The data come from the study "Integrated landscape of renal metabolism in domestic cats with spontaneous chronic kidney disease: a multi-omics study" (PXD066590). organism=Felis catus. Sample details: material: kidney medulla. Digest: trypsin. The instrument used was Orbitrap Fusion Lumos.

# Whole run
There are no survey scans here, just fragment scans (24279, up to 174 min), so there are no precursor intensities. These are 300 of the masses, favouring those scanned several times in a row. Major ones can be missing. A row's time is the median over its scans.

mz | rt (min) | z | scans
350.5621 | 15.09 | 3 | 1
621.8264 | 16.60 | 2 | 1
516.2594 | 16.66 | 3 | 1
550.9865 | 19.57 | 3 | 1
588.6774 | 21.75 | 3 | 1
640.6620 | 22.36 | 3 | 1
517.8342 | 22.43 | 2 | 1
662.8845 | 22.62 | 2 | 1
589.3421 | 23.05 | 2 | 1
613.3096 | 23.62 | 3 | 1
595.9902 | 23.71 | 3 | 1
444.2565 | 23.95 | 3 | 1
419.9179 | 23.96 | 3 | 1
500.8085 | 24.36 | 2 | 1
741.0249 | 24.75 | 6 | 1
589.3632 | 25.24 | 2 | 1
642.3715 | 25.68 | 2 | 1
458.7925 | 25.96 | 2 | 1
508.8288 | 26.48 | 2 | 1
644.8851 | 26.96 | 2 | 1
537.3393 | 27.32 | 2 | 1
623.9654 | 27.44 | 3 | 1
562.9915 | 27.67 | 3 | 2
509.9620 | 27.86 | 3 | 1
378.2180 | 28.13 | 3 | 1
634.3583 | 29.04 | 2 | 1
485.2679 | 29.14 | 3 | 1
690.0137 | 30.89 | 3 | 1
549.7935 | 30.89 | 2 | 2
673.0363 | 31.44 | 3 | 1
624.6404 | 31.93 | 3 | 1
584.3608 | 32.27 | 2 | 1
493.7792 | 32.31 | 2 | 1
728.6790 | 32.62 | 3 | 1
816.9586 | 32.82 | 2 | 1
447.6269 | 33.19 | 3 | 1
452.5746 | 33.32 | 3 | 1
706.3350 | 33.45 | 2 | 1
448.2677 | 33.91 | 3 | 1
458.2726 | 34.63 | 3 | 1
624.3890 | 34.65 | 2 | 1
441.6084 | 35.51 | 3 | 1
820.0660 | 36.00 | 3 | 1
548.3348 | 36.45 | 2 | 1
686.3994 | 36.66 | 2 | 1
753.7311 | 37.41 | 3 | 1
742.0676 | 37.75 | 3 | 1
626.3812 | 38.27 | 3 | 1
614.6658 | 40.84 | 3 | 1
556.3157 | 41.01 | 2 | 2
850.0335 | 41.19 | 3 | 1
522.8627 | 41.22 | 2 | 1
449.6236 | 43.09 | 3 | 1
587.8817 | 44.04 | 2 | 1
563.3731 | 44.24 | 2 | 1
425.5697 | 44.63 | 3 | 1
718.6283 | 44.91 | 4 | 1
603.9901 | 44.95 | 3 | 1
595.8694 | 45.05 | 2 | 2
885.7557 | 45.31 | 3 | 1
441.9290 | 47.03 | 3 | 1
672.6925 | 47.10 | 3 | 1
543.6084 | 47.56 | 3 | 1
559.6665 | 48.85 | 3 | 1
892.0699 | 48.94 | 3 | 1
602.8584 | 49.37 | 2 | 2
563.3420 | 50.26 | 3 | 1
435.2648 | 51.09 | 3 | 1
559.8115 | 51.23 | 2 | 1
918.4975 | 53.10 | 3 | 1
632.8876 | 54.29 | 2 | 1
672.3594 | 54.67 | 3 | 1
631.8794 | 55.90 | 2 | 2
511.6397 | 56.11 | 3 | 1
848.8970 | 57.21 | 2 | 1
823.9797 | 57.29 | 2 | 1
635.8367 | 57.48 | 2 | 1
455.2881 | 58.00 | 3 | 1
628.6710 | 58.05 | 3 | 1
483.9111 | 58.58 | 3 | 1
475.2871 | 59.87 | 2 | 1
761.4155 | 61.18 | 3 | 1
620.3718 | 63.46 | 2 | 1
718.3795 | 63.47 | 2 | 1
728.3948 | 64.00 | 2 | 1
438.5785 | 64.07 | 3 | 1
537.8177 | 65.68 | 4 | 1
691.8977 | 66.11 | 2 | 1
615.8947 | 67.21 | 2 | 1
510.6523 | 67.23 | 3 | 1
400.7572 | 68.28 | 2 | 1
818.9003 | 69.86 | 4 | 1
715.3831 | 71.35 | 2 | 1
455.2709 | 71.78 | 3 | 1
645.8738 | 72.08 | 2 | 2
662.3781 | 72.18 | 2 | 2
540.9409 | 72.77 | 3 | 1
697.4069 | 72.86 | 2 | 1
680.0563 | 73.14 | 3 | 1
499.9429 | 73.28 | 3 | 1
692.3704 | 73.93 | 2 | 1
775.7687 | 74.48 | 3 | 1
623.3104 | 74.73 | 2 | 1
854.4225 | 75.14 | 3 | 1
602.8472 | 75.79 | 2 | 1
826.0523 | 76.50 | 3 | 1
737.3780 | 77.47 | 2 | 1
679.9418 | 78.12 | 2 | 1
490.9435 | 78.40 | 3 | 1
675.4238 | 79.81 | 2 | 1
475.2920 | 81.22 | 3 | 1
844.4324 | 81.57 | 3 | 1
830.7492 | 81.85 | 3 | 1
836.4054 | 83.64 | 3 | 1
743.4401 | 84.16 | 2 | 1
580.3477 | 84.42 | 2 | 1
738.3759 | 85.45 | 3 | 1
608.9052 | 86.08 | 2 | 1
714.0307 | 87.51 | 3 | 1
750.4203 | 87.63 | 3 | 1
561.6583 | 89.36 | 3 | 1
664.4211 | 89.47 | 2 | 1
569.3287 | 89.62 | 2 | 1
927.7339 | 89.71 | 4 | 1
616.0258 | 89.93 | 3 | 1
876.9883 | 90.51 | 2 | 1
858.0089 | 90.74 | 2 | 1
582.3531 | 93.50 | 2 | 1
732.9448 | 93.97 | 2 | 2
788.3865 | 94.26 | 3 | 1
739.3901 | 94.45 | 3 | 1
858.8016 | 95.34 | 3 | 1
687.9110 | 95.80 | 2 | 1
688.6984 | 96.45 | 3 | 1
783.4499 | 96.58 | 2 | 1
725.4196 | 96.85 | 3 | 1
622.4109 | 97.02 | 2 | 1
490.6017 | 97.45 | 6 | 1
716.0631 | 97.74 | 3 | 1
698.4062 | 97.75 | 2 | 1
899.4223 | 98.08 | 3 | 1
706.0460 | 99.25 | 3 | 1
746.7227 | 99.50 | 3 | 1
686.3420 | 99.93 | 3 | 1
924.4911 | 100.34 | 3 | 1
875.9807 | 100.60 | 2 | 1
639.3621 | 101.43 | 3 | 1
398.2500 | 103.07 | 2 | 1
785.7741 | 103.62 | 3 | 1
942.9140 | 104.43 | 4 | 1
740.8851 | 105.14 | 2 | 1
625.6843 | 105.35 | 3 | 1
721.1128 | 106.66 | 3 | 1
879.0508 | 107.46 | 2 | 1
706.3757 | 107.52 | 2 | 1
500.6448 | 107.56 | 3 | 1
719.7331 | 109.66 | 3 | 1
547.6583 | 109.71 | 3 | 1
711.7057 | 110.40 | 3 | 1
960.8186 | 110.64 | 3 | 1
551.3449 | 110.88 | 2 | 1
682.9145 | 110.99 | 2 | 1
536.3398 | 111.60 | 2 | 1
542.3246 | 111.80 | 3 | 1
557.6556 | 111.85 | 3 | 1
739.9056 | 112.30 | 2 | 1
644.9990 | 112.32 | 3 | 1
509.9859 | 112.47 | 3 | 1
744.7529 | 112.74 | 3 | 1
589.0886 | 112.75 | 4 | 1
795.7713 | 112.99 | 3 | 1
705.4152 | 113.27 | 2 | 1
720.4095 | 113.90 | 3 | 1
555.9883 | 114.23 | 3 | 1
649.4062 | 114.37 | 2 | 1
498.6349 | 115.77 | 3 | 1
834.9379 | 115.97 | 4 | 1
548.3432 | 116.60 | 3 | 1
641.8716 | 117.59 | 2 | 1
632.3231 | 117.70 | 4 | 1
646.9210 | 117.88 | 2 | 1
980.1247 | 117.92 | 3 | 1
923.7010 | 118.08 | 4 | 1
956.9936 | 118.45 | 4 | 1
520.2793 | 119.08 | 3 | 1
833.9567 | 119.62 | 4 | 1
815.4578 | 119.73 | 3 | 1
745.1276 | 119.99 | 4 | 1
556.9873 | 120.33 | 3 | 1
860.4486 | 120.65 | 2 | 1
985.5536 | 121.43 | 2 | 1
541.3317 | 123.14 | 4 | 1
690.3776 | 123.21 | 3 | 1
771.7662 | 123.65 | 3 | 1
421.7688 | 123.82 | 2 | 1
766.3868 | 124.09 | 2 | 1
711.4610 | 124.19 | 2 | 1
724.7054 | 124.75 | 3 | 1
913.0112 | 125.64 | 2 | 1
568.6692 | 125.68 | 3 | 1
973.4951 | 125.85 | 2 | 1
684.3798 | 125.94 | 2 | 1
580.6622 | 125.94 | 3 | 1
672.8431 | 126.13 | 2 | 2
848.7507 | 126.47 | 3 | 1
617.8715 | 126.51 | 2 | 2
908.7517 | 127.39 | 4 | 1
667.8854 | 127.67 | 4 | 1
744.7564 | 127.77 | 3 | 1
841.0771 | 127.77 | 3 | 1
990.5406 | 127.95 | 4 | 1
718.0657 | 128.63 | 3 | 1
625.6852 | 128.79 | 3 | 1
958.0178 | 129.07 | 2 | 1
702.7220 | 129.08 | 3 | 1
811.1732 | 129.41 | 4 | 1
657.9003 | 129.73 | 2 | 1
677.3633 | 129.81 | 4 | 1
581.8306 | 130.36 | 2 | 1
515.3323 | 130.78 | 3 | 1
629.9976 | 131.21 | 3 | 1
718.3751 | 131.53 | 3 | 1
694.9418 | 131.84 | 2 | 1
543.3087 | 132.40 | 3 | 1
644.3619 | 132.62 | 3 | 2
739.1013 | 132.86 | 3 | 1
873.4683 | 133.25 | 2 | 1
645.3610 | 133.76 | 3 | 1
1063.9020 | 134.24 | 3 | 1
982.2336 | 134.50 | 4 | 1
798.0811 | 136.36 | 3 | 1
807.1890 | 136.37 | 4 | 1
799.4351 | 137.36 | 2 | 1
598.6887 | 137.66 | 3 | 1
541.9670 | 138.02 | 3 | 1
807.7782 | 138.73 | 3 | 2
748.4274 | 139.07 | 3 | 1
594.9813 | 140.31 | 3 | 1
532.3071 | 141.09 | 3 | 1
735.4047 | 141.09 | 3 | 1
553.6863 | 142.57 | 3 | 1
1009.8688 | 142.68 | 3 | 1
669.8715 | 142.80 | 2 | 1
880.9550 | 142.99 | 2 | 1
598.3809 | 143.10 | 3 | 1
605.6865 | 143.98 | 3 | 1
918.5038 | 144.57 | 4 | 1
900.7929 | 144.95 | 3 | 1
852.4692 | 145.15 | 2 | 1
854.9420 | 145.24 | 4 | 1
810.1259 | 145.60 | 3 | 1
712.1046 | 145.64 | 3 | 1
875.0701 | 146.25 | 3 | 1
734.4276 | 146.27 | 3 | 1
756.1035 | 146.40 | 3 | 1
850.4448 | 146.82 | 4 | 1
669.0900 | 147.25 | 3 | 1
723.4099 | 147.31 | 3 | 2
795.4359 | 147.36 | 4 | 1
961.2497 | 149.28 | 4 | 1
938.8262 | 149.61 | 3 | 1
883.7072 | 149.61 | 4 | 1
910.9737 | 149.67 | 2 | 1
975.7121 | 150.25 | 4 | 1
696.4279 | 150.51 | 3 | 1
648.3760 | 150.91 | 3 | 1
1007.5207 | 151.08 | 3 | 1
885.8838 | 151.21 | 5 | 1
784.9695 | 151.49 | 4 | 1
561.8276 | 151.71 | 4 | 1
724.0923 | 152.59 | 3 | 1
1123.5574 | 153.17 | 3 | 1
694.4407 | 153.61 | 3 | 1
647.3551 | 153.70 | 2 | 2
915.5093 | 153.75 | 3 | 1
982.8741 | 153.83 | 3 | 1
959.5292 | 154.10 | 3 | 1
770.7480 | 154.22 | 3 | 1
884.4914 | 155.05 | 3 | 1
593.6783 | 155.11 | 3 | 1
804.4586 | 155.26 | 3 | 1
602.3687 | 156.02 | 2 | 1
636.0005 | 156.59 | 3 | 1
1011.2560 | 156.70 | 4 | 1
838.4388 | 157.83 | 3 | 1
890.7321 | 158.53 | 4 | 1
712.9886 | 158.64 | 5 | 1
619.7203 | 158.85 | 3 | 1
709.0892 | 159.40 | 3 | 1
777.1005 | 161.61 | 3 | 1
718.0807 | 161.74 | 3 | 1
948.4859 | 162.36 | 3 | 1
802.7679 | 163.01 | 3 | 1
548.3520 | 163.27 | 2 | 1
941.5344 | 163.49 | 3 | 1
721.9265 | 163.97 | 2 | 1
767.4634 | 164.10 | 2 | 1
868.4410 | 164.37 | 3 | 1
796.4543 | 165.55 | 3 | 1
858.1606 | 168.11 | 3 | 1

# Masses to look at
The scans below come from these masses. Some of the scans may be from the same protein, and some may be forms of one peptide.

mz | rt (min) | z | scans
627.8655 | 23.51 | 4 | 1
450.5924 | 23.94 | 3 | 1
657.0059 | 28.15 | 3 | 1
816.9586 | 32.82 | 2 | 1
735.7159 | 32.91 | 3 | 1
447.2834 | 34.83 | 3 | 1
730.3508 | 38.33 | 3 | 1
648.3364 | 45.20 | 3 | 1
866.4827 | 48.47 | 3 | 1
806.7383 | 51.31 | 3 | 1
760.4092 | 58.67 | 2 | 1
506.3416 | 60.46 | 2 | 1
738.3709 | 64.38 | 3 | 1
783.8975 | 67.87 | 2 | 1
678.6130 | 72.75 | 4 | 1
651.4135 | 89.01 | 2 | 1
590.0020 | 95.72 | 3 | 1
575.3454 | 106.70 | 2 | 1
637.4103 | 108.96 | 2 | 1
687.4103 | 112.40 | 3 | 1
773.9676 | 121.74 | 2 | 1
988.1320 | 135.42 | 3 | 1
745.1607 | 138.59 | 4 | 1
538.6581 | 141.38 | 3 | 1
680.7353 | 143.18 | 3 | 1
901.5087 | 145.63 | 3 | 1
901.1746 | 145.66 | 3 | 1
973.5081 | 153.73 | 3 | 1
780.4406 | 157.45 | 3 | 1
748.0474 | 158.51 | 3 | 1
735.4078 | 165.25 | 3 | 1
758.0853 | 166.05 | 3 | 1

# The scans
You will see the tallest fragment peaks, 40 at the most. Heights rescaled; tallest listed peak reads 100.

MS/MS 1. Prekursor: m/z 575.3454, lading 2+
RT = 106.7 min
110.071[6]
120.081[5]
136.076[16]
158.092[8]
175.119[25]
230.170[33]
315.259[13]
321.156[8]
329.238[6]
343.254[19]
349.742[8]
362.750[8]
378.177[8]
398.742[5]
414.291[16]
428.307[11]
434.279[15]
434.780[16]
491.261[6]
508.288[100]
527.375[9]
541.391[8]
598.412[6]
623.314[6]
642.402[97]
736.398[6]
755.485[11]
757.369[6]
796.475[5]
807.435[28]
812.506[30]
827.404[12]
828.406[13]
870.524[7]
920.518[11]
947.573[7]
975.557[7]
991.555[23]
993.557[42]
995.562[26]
Peak labels:
136.076 → Imm-Y
158.092 → y1-NH3
175.119 → y1
230.170 → intact tag
315.259 → a1
321.156 → y2-NH3
343.254 → b1
378.177 → y3-NH3
414.291 → b2
491.261 → y4-NH3
508.288 → y4
527.375 → b3
623.314 → y5
642.402 → b4
736.398 → y6
755.485 → b5
807.435 → y7
812.506 → b6
Potential peptides: {"(tmt)-IAIDLGYR": "99%"}

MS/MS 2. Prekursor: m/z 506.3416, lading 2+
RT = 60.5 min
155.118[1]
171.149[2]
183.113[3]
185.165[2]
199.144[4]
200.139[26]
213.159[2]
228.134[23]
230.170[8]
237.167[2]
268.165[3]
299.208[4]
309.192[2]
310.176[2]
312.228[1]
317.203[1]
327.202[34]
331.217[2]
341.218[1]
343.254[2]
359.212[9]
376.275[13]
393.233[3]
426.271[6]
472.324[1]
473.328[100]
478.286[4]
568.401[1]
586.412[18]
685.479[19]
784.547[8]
Peak labels:
171.149 → int(VV-CO)
185.165 → int(LV-CO)
199.144 → int(VV)
200.139 → a2
213.159 → int(LV)
228.134 → b2
230.170 → intact tag
299.208 → a3
309.192 → b3-H2O
310.176 → b3-NH3
312.228 → int(LVV)
327.202 → b3
376.275 → y1
426.271 → b4
473.328 → y2
568.401 → y3-H2O
586.412 → y3
685.479 → y4
784.547 → y5
Potential peptides: {"NLVVIPK(tmt)": "99%"}

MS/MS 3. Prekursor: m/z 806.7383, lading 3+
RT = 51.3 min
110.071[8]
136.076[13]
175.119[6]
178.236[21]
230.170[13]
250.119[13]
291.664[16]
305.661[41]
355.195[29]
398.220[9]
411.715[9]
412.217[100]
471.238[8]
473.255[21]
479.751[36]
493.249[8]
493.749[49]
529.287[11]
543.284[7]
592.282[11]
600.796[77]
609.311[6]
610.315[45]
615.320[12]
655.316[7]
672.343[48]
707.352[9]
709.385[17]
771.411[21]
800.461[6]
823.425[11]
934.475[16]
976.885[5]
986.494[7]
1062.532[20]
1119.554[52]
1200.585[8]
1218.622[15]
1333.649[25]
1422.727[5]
Peak labels:
110.071 → Imm-H
136.076 → Imm-Y
175.119 → y1
230.170 → intact tag
305.661 → b3 2+
355.195 → b4 2+
412.217 → b5 2+
473.255 → b2
493.749 → b6 2+
543.284 → b7 2+
592.282 → b8-NH3 2+
600.796 → b8 2+
610.315 → b3
615.320 → y5
655.316 → y6-NH3
672.343 → y6
707.352 → b11 2+
709.385 → b4
771.411 → y7
823.425 → b5
934.475 → y8
986.494 → b6
1062.532 → y10
1119.554 → y11
1200.585 → b8
1218.622 → y12
1333.649 → y13
Potential peptides: {"(tmt)-NEHVNYVDVGGAYVGPTQNR": "99%"}

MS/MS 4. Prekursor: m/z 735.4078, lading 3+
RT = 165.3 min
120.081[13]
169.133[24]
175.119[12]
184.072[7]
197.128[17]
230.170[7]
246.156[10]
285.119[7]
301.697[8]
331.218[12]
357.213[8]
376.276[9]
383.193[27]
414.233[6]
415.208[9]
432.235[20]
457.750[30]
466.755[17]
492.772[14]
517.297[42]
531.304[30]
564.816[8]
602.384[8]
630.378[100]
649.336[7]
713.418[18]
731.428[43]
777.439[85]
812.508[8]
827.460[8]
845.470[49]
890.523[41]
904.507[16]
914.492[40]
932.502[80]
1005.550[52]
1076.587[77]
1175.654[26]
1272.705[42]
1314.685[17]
Peak labels:
120.081 → Imm-F
169.133 → int(PV-CO)
175.119 → y1
197.128 → int(PV)
230.170 → intact tag
246.156 → y2
331.218 → b1
383.193 → int(PVAD)
415.208 → y3-NH3
432.235 → y3
517.297 → b2
531.304 → y4
602.384 → a3
630.378 → b3
713.418 → b4-H2O
731.428 → b4
777.439 → y6
827.460 → b5-H2O
845.470 → b5
890.523 → y7
904.507 → a6
914.492 → b6-H2O
932.502 → b6
1005.550 → y8
1076.587 → y9
1175.654 → y10
1272.705 → y11
1314.685 → b10
Potential peptides: {"(tmt)-TWITNSPVADLFVVWAR": "99%"}

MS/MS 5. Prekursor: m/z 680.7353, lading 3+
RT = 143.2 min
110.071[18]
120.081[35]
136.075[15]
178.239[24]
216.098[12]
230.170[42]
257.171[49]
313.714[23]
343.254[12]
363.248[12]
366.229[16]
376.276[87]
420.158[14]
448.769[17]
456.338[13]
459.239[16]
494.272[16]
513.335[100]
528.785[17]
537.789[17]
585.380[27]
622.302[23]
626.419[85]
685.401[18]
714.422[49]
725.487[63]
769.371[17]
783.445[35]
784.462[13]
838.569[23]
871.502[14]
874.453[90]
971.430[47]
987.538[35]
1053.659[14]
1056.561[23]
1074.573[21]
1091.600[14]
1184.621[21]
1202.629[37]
Peak labels:
110.071 → Imm-H
216.098 → int(SQ)
230.170 → intact tag
257.171 → y2 2+
313.714 → y3 2+
343.254 → b1
363.248 → y4 2+
376.276 → y1
456.338 → b2
513.335 → y2
585.380 → b3
626.419 → y3
714.422 → b4
725.487 → y4
838.569 → y5
874.453 → b5
987.538 → b6
1053.659 → y7
1056.561 → b7-H2O
1074.573 → b7
1184.621 → b8-H2O
1202.629 → b8
Potential peptides: {"(tmt)-LIEEC(cam)ISQIVLHK(tmt)": "99%"}

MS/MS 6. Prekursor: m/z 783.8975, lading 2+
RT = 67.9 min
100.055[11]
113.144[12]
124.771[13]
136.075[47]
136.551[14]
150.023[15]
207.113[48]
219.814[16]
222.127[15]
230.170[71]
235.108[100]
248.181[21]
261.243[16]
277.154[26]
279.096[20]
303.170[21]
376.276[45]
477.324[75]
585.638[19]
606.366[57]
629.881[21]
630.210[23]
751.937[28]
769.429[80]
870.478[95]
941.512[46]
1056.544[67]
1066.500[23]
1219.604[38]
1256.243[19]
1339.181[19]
Peak labels: -
Potential peptides: not identified

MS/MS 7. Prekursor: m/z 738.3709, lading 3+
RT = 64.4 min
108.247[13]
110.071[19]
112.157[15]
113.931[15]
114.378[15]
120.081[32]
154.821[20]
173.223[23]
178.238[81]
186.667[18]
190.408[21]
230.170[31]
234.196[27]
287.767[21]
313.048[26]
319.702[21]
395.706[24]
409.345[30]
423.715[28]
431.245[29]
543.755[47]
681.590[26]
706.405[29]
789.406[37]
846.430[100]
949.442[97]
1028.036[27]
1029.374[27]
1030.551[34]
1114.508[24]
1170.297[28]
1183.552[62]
Peak labels:
110.071 → Imm-H
120.081 → Imm-F
230.170 → intact tag
431.245 → b2
543.755 → y9 2+
789.406 → b6
846.430 → b7
949.442 → y8
1030.551 → b9
1183.552 → y10
Potential peptides: {"(tmt)-SNPGGFGIAPHC(cam)LDEGTVR": "90%"}

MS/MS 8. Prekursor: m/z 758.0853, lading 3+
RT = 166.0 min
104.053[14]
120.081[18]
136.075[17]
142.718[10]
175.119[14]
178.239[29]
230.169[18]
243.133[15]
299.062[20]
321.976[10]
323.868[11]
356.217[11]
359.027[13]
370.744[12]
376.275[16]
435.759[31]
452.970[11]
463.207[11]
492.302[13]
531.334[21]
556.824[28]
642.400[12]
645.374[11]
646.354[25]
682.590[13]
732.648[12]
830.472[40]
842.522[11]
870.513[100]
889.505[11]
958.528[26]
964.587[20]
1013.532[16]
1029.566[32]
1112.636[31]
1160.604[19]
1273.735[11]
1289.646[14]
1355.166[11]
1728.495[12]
Peak labels:
104.053 → Imm-M
175.119 → y1
230.169 → intact tag
243.133 → int(EL)
356.217 → int(ELL)
531.334 → b3
646.354 → y5
830.472 → y7
842.522 → a6
870.513 → b6
958.528 → y8
1029.566 → y9
1112.636 → b8
1160.604 → y10
1289.646 → y11
Potential peptides: {"(tmt)-LSTPELLEMAQALEQTLR": "99%"}

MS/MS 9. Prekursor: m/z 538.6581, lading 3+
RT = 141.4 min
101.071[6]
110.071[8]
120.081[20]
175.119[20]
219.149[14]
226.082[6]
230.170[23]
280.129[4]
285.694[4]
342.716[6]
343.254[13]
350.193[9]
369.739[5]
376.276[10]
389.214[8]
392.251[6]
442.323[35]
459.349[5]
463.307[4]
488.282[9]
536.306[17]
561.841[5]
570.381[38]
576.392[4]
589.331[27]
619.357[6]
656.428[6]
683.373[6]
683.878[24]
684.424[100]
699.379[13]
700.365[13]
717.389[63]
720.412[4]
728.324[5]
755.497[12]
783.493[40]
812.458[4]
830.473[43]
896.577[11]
Peak labels:
101.071 → Imm-Q
175.119 → y1
230.170 → intact tag
343.254 → b1
350.193 → y6-H2O 2+
389.214 → y3
442.323 → b2
488.282 → y4
570.381 → b3
589.331 → y5
656.428 → a4
684.424 → b4
699.379 → y6-H2O
700.365 → y6-NH3
717.389 → y6
755.497 → a5
783.493 → b5
812.458 → y7-H2O
830.473 → y7
896.577 → b6
Potential peptides: {"(tmt)-LVQNVIQTVVDR with an M+1 precursor": "99%"}

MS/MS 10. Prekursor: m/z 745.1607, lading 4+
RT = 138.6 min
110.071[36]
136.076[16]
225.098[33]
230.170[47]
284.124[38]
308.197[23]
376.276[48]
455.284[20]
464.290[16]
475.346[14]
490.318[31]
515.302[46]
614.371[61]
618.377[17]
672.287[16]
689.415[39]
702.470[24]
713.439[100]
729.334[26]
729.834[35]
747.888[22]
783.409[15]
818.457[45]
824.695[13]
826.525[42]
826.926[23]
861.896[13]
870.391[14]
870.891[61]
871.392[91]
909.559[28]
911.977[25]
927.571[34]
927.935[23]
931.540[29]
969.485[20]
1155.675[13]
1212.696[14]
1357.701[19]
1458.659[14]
Peak labels:
110.071 → Imm-H
230.170 → intact tag
376.276 → y1
490.318 → y2
515.302 → b3
614.371 → b4
618.377 → y3
689.415 → y4
713.439 → b5
747.888 → y11 2+
783.409 → y12 2+
818.457 → y5
826.525 → b6
826.926 → y13 2+
909.559 → b7-H2O
911.977 → y15 2+
927.571 → b7
931.540 → y6
969.485 → y16 2+
1155.675 → b9
1212.696 → b10
1357.701 → y10
Potential peptides: {"(tmt)-IGDVVLTIDGISAHGMTHLEAQNK(tmt)": "99%"}

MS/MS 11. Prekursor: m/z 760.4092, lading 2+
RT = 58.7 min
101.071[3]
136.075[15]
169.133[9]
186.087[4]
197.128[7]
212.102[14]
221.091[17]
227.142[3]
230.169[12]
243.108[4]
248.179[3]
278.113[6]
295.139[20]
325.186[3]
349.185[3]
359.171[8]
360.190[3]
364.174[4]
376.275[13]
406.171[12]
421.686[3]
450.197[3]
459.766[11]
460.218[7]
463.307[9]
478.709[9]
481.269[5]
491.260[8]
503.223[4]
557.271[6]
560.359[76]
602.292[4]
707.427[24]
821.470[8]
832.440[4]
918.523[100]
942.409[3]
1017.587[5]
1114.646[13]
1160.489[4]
Peak labels: -
Potential peptides: no confident match

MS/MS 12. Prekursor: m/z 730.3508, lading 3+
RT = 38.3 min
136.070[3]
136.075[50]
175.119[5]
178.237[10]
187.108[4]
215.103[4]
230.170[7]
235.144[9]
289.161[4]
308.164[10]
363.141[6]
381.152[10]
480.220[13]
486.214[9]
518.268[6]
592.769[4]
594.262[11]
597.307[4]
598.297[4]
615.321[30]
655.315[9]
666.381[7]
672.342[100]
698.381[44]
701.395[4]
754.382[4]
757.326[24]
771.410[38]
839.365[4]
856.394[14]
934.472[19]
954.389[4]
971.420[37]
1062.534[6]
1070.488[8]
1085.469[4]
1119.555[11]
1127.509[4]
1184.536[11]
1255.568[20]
Compared with scan 3, this peptide measures about 229.16 Da lighter. Shared peaks include that scan's y1, y5, y6, y7, y8, y10 and y11. Shifted by that mass: scan 3's b3 to 381.152, b4 to 480.220, b5 to 594.262, b6 to 757.326, b8 to 971.420.
Peak labels:
136.075 → Imm-Y
175.119 → y1
187.108 → int(VD-CO)
215.103 → int(VD)
289.161 → y2
308.164 → y5 2+
363.141 → b3-H2O
381.152 → b3
480.220 → b4
486.214 → b8 2+
518.268 → y4
592.769 → b11 2+
594.262 → b5
597.307 → y5-H2O
598.297 → y5-NH3
615.321 → y5
655.315 → y6-NH3
672.342 → y6
754.382 → y7-NH3
757.326 → b6
771.410 → y7
839.365 → b7-NH3
856.394 → b7
934.472 → y8
954.389 → b8-NH3
971.420 → b8
1062.534 → y10
1070.488 → b9
1119.555 → y11
1127.509 → b10
1184.536 → b11
1255.568 → b12
Potential peptides: {"NEHVNYVDVGGAYVGPTQNR": "99%"}

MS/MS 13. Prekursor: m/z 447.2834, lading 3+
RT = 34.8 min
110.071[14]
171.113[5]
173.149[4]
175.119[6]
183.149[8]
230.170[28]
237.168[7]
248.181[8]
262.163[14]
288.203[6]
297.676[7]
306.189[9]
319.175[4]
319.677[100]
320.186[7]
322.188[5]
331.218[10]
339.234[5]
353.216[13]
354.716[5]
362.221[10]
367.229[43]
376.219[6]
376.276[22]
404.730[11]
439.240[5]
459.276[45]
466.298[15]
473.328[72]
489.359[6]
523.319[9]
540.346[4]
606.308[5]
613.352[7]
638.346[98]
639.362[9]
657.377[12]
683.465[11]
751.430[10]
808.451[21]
Peak labels:
230.170 → intact tag
237.168 → y2 2+
331.218 → b1
376.276 → y1
459.276 → b2
473.328 → y2
639.362 → b4-H2O
657.377 → b4
683.465 → y4
Potential peptides: {"(tmt)-TQPTPLPK(tmt)": "99%"}

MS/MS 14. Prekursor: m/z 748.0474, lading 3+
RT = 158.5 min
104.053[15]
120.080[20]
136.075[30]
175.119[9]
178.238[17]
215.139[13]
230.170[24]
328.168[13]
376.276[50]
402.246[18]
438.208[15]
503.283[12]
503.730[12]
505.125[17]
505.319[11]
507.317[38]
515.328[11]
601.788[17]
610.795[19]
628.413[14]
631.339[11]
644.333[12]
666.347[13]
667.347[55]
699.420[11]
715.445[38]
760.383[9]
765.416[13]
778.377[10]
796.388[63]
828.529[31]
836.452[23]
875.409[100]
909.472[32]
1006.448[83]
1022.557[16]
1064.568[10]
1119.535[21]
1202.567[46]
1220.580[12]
Peak labels:
104.053 → Imm-M
215.139 → int(LT)
230.170 → intact tag
376.276 → y1
503.283 → b2
507.317 → y2
631.339 → b3
667.347 → y3
760.383 → b4
778.377 → y4-H2O
796.388 → y4
875.409 → b5
909.472 → y5
1006.448 → b6
1022.557 → y6
1119.535 → b7
1202.567 → b8-H2O
1220.580 → b8
Potential peptides: {"(tmt)-WSQEDMLTLLEC(cam)MK(tmt)": "99%"}

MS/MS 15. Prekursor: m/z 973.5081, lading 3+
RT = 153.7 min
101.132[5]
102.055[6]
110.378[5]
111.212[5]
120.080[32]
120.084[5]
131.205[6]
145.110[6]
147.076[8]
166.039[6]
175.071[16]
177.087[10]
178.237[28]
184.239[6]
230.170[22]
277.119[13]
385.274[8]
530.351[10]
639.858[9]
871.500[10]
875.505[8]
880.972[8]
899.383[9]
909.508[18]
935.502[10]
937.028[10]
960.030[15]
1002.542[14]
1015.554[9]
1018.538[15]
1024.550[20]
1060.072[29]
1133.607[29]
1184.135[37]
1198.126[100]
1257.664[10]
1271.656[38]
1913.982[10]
Peak labels:
102.055 → Imm-E
120.080 → Imm-F
147.076 → int(SS-CO)
175.071 → int(SS)
177.087 → y2
230.170 → intact tag
277.119 → int(FE)
530.351 → int(TAK(tmt))
909.508 → b12 2+
1015.554 → b14-H2O 2+
1018.538 → b7
1024.550 → b14 2+
1060.072 → b15 2+
1133.607 → b16 2+
1198.126 → b17 2+
1271.656 → b18 2+
Potential peptides: {"MDLTAK(tmt)ELAEEK(tmt)ETAFEFLSSA": "90%"}

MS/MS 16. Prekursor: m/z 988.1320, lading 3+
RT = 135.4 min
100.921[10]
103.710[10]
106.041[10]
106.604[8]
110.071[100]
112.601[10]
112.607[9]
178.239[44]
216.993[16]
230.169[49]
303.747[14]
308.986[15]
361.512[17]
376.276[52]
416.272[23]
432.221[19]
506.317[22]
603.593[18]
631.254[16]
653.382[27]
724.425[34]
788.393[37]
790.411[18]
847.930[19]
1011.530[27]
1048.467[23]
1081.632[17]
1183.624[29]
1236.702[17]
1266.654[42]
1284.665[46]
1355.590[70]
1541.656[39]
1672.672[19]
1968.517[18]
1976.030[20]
Peak labels:
110.071 → Imm-H
230.169 → intact tag
432.221 → y4
506.317 → b2
653.382 → b3
724.425 → b4
788.393 → y8
847.930 → b13 2+
1011.530 → b7
1048.467 → y10
1183.624 → b9
1266.654 → b10-H2O
1284.665 → b10
1355.590 → y13
1541.656 → y14
Potential peptides: {"(tmt)-IYFAGTETATHWSGYMEGAVEAGER": "99%"}

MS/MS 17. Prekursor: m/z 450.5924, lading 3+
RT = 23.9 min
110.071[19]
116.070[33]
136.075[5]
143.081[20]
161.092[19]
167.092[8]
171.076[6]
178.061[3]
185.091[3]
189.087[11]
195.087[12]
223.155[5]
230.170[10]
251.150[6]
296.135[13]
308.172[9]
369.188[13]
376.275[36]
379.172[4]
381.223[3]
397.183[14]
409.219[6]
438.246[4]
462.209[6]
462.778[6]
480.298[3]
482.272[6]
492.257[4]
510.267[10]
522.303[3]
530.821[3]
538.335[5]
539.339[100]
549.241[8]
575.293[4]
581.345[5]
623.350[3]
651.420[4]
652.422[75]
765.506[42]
Peak labels:
110.071 → Imm-H
136.075 → Imm-Y
161.092 → a2
167.092 → int(GH-CO)
171.076 → b2-H2O
189.087 → b2
195.087 → int(GH)
223.155 → int(HL-CO)
230.170 → intact tag
251.150 → int(HL)
296.135 → int(TGH)
308.172 → int(GHL)
376.275 → y1
397.183 → int(TTGH)
409.219 → int(TGHL)
480.298 → y6 2+
530.821 → y7 2+
539.339 → y2
581.345 → y8 2+
623.350 → y9-NH3 2+
652.422 → y3
765.506 → y4
Potential peptides: {"STTTGHLIYK(tmt)": "99%"}

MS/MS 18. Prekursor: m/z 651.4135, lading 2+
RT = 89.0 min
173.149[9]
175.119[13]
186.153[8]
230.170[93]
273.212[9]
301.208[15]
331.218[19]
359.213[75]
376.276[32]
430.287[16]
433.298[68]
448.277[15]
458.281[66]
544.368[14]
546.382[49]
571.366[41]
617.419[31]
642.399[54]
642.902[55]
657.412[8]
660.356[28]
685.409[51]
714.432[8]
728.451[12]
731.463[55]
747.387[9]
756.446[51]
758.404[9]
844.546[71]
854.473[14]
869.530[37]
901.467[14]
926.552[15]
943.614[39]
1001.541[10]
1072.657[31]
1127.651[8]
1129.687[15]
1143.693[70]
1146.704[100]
Peak labels:
230.170 → intact tag
331.218 → a1
359.213 → b1
376.276 → y1
430.287 → a2
433.298 → y2
458.281 → b2
546.382 → y3
571.366 → b3
617.419 → y4
642.902 → precursor-NH3 2+
657.412 → a4
685.409 → b4
714.432 → y5-NH3
728.451 → a5
731.463 → y5
756.446 → b5
844.546 → y6
869.530 → b6
926.552 → b7
943.614 → y7
Potential peptides: {"(tmt)-EVLNALGK(tmt)": "99%"}
Likely co-fragmented peptide: (tmt)-AFPDSPGLIR, charge 2, m/z 651.37; its peaks: y1 175.119, b2 448.277, b4 660.356, b5 747.387, y8 854.473, b7 901.467, y9 1001.541

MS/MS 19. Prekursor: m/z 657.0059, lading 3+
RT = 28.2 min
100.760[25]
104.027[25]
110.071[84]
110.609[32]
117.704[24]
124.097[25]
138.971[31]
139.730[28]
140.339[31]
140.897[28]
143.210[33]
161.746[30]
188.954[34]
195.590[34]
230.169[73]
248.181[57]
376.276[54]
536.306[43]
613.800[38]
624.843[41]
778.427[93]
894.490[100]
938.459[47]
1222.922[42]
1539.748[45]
Peak labels:
110.071 → Imm-H
230.169 → intact tag
376.276 → y1
536.306 → y2
778.427 → y4
894.490 → b6
938.459 → y5
Potential peptides: {"(tmt)-LHVEGEHC(cam)ELC(cam)K(tmt)": "90%"}

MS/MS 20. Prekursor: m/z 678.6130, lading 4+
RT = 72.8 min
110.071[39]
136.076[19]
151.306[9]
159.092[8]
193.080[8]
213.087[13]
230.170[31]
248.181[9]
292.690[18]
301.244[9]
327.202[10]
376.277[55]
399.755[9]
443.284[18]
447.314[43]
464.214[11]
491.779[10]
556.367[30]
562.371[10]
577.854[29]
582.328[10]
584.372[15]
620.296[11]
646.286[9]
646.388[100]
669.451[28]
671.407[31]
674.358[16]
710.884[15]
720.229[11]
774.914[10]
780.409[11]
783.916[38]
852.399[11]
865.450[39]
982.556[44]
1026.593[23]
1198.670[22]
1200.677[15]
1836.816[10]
Peak labels:
110.071 → Imm-H
136.076 → Imm-Y
159.092 → Imm-W
213.087 → int(PD)
230.170 → intact tag
292.690 → y3 2+
327.202 → y4-H2O 2+
376.277 → y1
443.284 → b2
447.314 → y2
491.779 → y7 2+
556.367 → b3
582.328 → b8 2+
584.372 → y3
669.451 → b4
671.407 → y4
674.358 → precursor-NH3 4+
710.884 → b11-H2O 2+
774.914 → b12-H2O 2+
783.916 → b12 2+
865.450 → b13 2+
982.556 → y7
1026.593 → b7
Potential peptides: {"(tmt)-NVIIWGNHSSTQYPDVSHAK(tmt)": "99%"}

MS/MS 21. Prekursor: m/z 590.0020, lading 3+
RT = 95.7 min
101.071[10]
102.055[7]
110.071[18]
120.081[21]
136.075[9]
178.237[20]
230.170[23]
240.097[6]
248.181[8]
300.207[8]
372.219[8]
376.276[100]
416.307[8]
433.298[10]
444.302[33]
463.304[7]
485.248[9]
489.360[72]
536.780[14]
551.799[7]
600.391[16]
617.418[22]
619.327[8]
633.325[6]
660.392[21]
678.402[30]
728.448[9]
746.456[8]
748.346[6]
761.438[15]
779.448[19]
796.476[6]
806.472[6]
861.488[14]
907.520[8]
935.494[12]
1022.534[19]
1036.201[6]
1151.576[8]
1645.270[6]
Peak labels:
101.071 → Imm-Q
102.055 → Imm-E
120.081 → Imm-F
230.170 → intact tag
376.276 → y1
416.307 → a2
444.302 → b2
489.360 → y2
600.391 → y3-NH3
617.418 → y3
660.392 → b4-H2O
678.402 → b4
728.448 → y4-H2O
746.456 → y4
761.438 → b5-H2O
779.448 → b5
861.488 → y5
1022.534 → b7
1151.576 → b8
Potential peptides: {"(tmt)-TIFSTQDEQLK(tmt)": "99%"}

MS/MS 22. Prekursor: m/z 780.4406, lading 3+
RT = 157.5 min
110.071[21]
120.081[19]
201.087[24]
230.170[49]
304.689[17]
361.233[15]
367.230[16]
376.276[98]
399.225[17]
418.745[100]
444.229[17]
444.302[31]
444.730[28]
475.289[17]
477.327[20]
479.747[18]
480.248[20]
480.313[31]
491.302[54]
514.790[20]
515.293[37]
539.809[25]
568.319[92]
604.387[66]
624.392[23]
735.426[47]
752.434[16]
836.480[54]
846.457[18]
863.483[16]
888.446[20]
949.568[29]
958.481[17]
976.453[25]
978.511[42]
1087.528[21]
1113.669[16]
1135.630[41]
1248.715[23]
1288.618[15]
Peak labels:
110.071 → Imm-H
230.170 → intact tag
304.689 → b3 2+
361.233 → b4 2+
367.230 → b1
376.276 → y1
399.225 → int(GLID)
418.745 → b5 2+
475.289 → b6 2+
480.313 → b2
491.302 → y2
539.809 → b7 2+
568.319 → b8 2+
604.387 → y3
735.426 → y4
836.480 → b5
846.457 → y5-NH3
863.483 → y5
949.568 → b6
978.511 → y6
1135.630 → b8
1248.715 → b9
Potential peptides: {"(tmt)-HLQIDIEGLIDQMIDK(tmt)": "99%"}

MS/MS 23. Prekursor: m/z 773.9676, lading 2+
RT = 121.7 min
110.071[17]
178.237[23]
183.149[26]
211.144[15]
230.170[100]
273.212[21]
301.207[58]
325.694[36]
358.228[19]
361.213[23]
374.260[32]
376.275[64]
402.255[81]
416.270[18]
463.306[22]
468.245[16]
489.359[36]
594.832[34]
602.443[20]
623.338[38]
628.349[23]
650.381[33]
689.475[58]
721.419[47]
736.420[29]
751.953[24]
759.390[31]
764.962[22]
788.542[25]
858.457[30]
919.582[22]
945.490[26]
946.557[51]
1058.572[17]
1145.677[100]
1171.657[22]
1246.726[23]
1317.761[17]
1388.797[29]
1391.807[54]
Peak labels:
230.170 → intact tag
273.212 → a1
301.207 → b1
374.260 → a2
376.275 → y1
402.255 → b2
489.359 → y2
602.443 → y3
628.349 → b4
689.475 → y4
759.390 → b5
764.962 → precursor-H2O 2+
788.542 → y5
858.457 → b6
919.582 → y6
945.490 → b7
1058.572 → b8
1145.677 → y8
1171.657 → b9
1246.726 → y9
Potential peptides: {"(tmt)-ATPEMVSLLK(tmt)": "99%"}

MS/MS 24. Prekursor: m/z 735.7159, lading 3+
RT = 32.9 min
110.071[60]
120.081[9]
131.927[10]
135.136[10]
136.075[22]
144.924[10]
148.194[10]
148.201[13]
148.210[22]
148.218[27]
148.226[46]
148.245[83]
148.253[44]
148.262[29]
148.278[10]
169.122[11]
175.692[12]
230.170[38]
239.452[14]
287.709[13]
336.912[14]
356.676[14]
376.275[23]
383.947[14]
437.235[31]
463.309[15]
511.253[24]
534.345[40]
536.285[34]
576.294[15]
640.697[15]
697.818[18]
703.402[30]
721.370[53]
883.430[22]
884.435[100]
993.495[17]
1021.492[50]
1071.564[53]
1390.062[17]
Peak labels:
110.071 → Imm-H
120.081 → Imm-F
136.075 → Imm-Y
230.170 → intact tag
376.275 → y1
437.235 → y6 2+
463.309 → y2
511.253 → b6 2+
534.345 → y3
536.285 → y8 2+
721.370 → b4
884.435 → b5
993.495 → a6
1021.492 → b6
1071.564 → y8
Potential peptides: {"(tmt)-NTEFYHIPTHSDASK(tmt)": "99%"}

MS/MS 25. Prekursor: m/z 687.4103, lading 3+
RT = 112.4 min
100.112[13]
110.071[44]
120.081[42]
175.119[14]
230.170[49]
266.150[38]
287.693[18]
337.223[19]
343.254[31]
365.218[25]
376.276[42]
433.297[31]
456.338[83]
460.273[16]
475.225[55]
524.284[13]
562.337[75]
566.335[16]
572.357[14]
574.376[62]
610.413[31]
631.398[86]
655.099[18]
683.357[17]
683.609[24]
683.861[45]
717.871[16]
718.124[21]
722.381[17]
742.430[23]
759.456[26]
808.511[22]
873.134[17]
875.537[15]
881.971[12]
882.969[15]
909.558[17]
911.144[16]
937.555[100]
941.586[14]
Peak labels:
230.170 → intact tag
266.150 → int(PPA)
287.693 → y3 2+
343.254 → b1
365.218 → int(LPGP)
376.276 → y1
456.338 → b2
562.337 → y9 2+
574.376 → y3
610.413 → b4
631.398 → y4
742.430 → y5-NH3
759.456 → y5
808.511 → b6
909.558 → a7
937.555 → b7
Potential peptides: {"(tmt)-LLPGPTEPPAVQGPTK(tmt)": "99%"}

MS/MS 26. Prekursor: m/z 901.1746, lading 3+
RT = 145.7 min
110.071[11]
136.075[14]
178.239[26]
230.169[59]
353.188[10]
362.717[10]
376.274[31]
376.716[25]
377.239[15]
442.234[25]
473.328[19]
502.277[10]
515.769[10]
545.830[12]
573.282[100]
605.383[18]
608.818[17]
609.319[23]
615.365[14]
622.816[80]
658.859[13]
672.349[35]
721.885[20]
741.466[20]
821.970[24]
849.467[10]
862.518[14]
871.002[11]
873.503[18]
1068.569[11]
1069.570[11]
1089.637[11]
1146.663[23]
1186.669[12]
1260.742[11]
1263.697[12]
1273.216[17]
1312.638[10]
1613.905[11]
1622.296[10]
Peak labels:
110.071 → Imm-H
230.169 → intact tag
376.274 → y1
376.716 → b6 2+
442.234 → b7 2+
515.769 → b8 2+
573.282 → b9 2+
605.383 → y4
615.365 → b5
622.816 → b10 2+
672.349 → b11 2+
721.885 → b12 2+
862.518 → y7
1089.637 → y10
1146.663 → y11
Potential peptides: {"(tmt)-ASVAGHMFDVVVIGGGISGLSAAK(tmt)": "99%"}

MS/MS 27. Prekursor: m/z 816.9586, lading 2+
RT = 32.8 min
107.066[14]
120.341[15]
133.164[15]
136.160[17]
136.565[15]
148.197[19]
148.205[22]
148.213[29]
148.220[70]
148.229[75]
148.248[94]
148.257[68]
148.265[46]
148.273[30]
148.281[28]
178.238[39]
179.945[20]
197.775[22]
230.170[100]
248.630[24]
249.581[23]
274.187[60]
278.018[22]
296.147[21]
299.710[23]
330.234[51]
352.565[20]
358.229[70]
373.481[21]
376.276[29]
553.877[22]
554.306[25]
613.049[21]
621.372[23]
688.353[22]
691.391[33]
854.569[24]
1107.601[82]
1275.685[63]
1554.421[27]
Peak labels:
230.170 → intact tag
330.234 → a1
358.229 → b1
376.276 → y1
554.306 → y9 2+
691.391 → y5
1107.601 → y9
1275.685 → y11
Potential peptides: {"(tmt)-QPAPATFGGSNK(tmt)": "90%"}

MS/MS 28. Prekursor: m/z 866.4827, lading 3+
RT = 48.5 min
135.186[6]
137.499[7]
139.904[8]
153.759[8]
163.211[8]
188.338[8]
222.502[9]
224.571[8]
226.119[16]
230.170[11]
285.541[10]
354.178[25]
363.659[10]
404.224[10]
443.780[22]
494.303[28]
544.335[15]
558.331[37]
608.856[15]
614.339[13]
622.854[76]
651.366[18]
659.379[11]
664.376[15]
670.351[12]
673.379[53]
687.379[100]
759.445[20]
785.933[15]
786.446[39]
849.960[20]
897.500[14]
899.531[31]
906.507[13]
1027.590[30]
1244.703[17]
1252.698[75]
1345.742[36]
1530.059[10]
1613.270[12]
Peak labels:
226.119 → int(PQ)
230.170 → intact tag
354.178 → int(PQQ)
404.224 → y4
443.780 → b4 2+
494.303 → b5 2+
558.331 → b6 2+
614.339 → b7-NH3 2+
622.854 → b7 2+
664.376 → b8-H2O 2+
670.351 → y7-NH3
673.379 → b8 2+
687.379 → y7
785.933 → b10 2+
786.446 → y8
849.960 → b11 2+
897.500 → b12-H2O 2+
899.531 → y9
906.507 → b12 2+
1027.590 → y10
1244.703 → b7
1252.698 → y12
1345.742 → b8
Potential peptides: {"(tmt)-K(tmt)ANNTQETPQQLVPSVASAR": "99%"}

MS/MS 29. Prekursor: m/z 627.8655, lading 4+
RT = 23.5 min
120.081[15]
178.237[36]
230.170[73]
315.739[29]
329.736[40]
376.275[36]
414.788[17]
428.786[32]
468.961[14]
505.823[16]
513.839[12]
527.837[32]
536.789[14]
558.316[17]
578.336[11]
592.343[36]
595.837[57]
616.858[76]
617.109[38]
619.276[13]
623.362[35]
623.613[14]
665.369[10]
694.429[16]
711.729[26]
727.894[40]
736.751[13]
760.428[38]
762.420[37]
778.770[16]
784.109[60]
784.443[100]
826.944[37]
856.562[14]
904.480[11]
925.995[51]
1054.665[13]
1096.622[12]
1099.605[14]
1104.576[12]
Peak labels:
230.170 → intact tag
329.736 → b2 2+
376.275 → y1
428.786 → b4 2+
468.961 → b9 3+
527.837 → b6 2+
578.336 → y3
623.362 → precursor-H2O 4+
623.613 → precursor-NH3 4+
665.369 → y4
694.429 → b9-NH3 2+
711.729 → b17 3+
727.894 → y12 2+
736.751 → y17 3+
762.420 → y5
826.944 → y14 2+
856.562 → b4
925.995 → y16 2+
1054.665 → b6
1104.576 → y9
Potential peptides: {"(tmt)-AK(tmt)PTPTPPRPSGTPSSDK(tmt)": "99%"}

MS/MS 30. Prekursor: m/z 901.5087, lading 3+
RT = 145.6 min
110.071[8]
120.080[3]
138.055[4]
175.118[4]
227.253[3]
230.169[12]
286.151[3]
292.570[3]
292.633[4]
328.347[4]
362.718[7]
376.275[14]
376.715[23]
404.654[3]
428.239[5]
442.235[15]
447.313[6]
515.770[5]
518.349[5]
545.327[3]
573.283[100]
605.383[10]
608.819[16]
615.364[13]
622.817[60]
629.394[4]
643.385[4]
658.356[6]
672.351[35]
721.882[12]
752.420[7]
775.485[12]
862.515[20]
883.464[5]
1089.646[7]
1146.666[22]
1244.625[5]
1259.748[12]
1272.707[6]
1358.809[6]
Peak labels:
110.071 → Imm-H
120.080 → Imm-F
230.169 → intact tag
376.275 → y1
376.715 → b6 2+
442.235 → b7 2+
447.313 → y2
515.770 → b8 2+
518.349 → y3
545.327 → y10 2+
573.283 → b9 2+
605.383 → y4
615.364 → b5
622.817 → b10 2+
672.351 → b11 2+
721.882 → b12 2+
752.420 → b6
775.485 → y6
862.515 → y7
883.464 → b7
1089.646 → y10
1146.666 → y11
1244.625 → b10
1259.748 → y12
1358.809 → y13
Potential peptides: {"(tmt)-ASVAGHMFDVVVIGGGISGLSAAK(tmt) with an M+1 precursor": "99%"}

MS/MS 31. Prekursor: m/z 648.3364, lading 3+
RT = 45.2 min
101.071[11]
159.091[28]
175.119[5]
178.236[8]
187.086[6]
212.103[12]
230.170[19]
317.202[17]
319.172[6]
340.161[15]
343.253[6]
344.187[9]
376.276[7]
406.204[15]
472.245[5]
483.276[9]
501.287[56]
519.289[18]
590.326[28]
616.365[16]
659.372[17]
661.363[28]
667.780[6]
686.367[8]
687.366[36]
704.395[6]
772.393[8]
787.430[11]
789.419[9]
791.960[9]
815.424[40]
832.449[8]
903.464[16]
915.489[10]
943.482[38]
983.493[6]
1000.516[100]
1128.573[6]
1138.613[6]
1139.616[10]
Peak labels:
101.071 → Imm-Q
159.091 → Imm-W
175.119 → y1
212.103 → int(PN)
230.170 → intact tag
317.202 → b1
319.172 → y3
340.161 → int(QPN)
406.204 → y4
483.276 → b3-H2O
501.287 → b3
519.289 → y5
590.326 → y6
659.372 → a4
661.363 → y7
687.366 → b4
772.393 → y8-NH3
787.430 → a5
789.419 → y8
815.424 → b5
903.464 → y9
915.489 → a6
943.482 → b6
983.493 → y10-NH3
1000.516 → y10
1128.573 → y11
Potential peptides: {"(tmt)-SPSWQQPNQAALSSGR": "99%"}

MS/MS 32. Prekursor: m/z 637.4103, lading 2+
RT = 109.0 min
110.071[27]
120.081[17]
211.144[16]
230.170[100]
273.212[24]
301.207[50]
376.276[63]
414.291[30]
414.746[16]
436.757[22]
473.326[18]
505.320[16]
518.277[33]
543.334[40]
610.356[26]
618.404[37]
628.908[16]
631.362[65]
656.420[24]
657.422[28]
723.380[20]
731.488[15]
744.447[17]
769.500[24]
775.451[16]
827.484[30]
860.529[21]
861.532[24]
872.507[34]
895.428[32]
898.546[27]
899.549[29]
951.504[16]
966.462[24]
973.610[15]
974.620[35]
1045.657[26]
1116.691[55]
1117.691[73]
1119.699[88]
Peak labels:
230.170 → intact tag
273.212 → a1
301.207 → b1
376.276 → y1
414.291 → b2
505.320 → y2
543.334 → b3
618.404 → y3
656.420 → b4
731.488 → y4
769.500 → b5
860.529 → y5
861.532 → y5 isotope
898.546 → b6
899.549 → b6 isotope
973.610 → y6
Potential peptides: {"(tmt)-AIELLEK(tmt)": "95%"}

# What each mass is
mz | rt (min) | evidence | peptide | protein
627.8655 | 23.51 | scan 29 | (tmt)-AK(tmt)PTPTPPRPSGTPSSDK(tmt) | MAP4
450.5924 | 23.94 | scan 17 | STTTGHLIYK(tmt) | EEF1A1
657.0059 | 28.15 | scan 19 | (tmt)-LHVEGEHC(cam)ELC(cam)K(tmt) | LAMB1
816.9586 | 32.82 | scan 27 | (tmt)-QPAPATFGGSNK(tmt) | MAP4
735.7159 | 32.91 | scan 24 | (tmt)-NTEFYHIPTHSDASK(tmt) | PDLIM5
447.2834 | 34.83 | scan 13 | (tmt)-TQPTPLPK(tmt) | MAP4
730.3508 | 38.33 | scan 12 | NEHVNYVDVGGAYVGPTQNR | MAOA
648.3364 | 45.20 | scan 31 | (tmt)-SPSWQQPNQAALSSGR | PDLIM5
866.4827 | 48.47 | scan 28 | (tmt)-K(tmt)ANNTQETPQQLVPSVASAR | PDLIM5
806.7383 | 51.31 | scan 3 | (tmt)-NEHVNYVDVGGAYVGPTQNR | MAOA
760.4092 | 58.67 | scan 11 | unassigned | -
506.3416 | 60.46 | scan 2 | NLVVIPK(tmt) | AKR1B1
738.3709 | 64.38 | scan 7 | (tmt)-SNPGGFGIAPHC(cam)LDEGTVR | CENP-V/GFA domain-containing protein (A0ABI7ZC45)
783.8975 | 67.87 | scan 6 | unassigned | -
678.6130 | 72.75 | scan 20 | (tmt)-NVIIWGNHSSTQYPDVSHAK(tmt) | MDH1
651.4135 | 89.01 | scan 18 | (tmt)-EVLNALGK(tmt) | MAOA
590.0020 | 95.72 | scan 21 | (tmt)-TIFSTQDEQLK(tmt) | PHYHD1
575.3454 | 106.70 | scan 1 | (tmt)-IAIDLGYR | AKR1B1
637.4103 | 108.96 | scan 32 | (tmt)-AIELLEK(tmt) | Lin-7 homolog C, crumbs cell polarity complex component (A0ABI7XY23)
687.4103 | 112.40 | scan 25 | (tmt)-LLPGPTEPPAVQGPTK(tmt) | SMTN
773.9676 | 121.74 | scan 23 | (tmt)-ATPEMVSLLK(tmt) | GCDH
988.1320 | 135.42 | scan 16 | (tmt)-IYFAGTETATHWSGYMEGAVEAGER | MAOA
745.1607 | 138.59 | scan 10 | (tmt)-IGDVVLTIDGISAHGMTHLEAQNK(tmt) | PDLIM5
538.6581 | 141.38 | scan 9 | (tmt)-LVQNVIQTVVDR with an M+1 precursor | AKAP12
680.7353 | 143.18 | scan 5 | (tmt)-LIEEC(cam)ISQIVLHK(tmt) | DIAPH1
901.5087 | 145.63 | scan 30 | (tmt)-ASVAGHMFDVVVIGGGISGLSAAK(tmt) with an M+1 precursor | MAOA
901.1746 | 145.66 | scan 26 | (tmt)-ASVAGHMFDVVVIGGGISGLSAAK(tmt) | MAOA
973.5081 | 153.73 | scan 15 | MDLTAK(tmt)ELAEEK(tmt)ETAFEFLSSA | MDH1
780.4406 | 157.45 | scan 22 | (tmt)-HLQIDIEGLIDQMIDK(tmt) | DIAPH1
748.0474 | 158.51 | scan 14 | (tmt)-WSQEDMLTLLEC(cam)MK(tmt) | UBTF
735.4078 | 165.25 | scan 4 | (tmt)-TWITNSPVADLFVVWAR | GCDH
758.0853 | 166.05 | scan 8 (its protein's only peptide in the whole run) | (tmt)-LSTPELLEMAQALEQTLR | METTL13 (rests on one peptide)

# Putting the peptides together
- Scans 1 and 2: 2 peptides of NADP-dependent oxidoreductase domain-containing protein (AKR1B1, A0ABI7WVV4). These scans cover residues 34-41 and 257-263 of its 316 residues.
- Scans 3, 12, 16, 18, 26 and 30: 4 peptides of Amine oxidase (MAOA, A0ABI7VTN5). These scans cover residues 606-629, 656-675, 1029-1053 and 1057-1064 of its 1126 residues.
- Scans 4 and 23: 2 peptides of Glutaryl-CoA dehydrogenase, mitochondrial (GCDH, A0ABI8ART4). These scans cover residues 211-227 and 362-371 of its 438 residues.
- Scans 5 and 22: 2 peptides of Diaphanous related formin 1 (DIAPH1, A0ABI8AE15). These scans cover residues 433-445 and 456-471 of its 1290 residues.
- Scans 10, 24, 28 and 31: 4 peptides of PDZ and LIM domain 5 (PDLIM5, A0ABI7XXG6). These scans cover residues 46-69, 253-267, 311-330 and 366-381 of its 634 residues.
- Scans 13, 27 and 29: 3 peptides of Microtubule-associated protein (MAP4, A0ABI8AQL9). These scans cover residues 702-721 and 872-889 of its 1134 residues.
- Scans 15 and 20: 2 peptides of Malate dehydrogenase, cytoplasmic (MDH1, Q7YRU4). These scans cover residues 180-199 and 313-334 of its 334 residues.